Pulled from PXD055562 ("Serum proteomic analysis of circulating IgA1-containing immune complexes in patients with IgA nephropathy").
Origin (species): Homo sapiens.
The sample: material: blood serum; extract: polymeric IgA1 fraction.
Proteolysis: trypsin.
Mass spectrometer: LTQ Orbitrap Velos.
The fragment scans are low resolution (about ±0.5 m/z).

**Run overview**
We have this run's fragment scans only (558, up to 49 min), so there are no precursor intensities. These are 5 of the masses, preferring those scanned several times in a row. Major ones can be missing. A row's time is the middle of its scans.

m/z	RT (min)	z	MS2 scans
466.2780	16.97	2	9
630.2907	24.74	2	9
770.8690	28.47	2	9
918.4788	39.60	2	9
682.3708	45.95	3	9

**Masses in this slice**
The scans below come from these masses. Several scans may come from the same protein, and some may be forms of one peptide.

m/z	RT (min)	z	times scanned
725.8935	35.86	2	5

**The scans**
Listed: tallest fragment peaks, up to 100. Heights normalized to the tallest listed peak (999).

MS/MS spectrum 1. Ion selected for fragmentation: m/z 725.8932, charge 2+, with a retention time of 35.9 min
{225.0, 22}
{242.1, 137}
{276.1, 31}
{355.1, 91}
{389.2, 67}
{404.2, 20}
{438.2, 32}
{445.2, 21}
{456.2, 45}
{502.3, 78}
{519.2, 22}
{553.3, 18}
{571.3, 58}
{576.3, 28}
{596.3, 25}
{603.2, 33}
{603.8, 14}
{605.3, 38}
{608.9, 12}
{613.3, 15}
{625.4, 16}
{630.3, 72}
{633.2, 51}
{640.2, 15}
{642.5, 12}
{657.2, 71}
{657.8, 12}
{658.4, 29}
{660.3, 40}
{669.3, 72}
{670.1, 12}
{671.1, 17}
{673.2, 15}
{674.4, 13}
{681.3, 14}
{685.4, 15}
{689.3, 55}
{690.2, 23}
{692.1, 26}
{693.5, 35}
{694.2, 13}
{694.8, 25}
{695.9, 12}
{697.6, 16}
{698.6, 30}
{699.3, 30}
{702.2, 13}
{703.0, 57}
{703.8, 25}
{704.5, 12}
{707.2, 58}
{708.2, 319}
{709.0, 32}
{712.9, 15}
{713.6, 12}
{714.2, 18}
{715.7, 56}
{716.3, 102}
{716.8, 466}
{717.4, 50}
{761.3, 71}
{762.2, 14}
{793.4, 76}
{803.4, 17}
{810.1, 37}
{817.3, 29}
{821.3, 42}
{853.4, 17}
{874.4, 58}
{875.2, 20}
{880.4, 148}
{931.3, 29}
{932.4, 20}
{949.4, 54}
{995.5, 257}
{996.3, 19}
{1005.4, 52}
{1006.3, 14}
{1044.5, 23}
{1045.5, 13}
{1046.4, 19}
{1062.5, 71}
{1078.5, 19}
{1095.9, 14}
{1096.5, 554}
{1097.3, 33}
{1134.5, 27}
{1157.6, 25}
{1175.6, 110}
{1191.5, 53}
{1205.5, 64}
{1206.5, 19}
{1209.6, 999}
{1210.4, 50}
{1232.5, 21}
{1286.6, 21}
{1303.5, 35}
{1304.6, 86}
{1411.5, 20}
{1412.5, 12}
Identified fragments: 949.4: y8; 1096.5: y9 +F; 1209.6: y10 +I; 605.3: y10^2; 669.3: y11^2 +K; 242.1: b2 +LK; 355.1: b3 +I; 502.3: b4 +F; 817.3: b7 +AM[+15.9949]P; 1304.6: b11; 1286.6: b11-18; 716.8: parent-18^2; 1097.3: y9+i; 1210.4: y10+i
Assignment: LKIFAM[+15.9949]PMQDIK (0.85); else LKIFAMPM[+15.9949]QDIK (0.15)
Source protein: Melanoma antigen preferentially expressed in tumors (PRAME, P78395)

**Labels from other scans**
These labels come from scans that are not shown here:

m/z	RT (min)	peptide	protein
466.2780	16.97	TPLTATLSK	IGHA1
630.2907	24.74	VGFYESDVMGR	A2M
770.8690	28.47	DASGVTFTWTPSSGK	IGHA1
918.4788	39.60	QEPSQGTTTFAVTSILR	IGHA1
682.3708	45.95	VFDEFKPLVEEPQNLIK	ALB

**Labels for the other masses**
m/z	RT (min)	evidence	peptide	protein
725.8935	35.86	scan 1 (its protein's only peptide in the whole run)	LKIFAM[+15.9949]PMQDIK (site uncertain)	PRAME (rests on one peptide)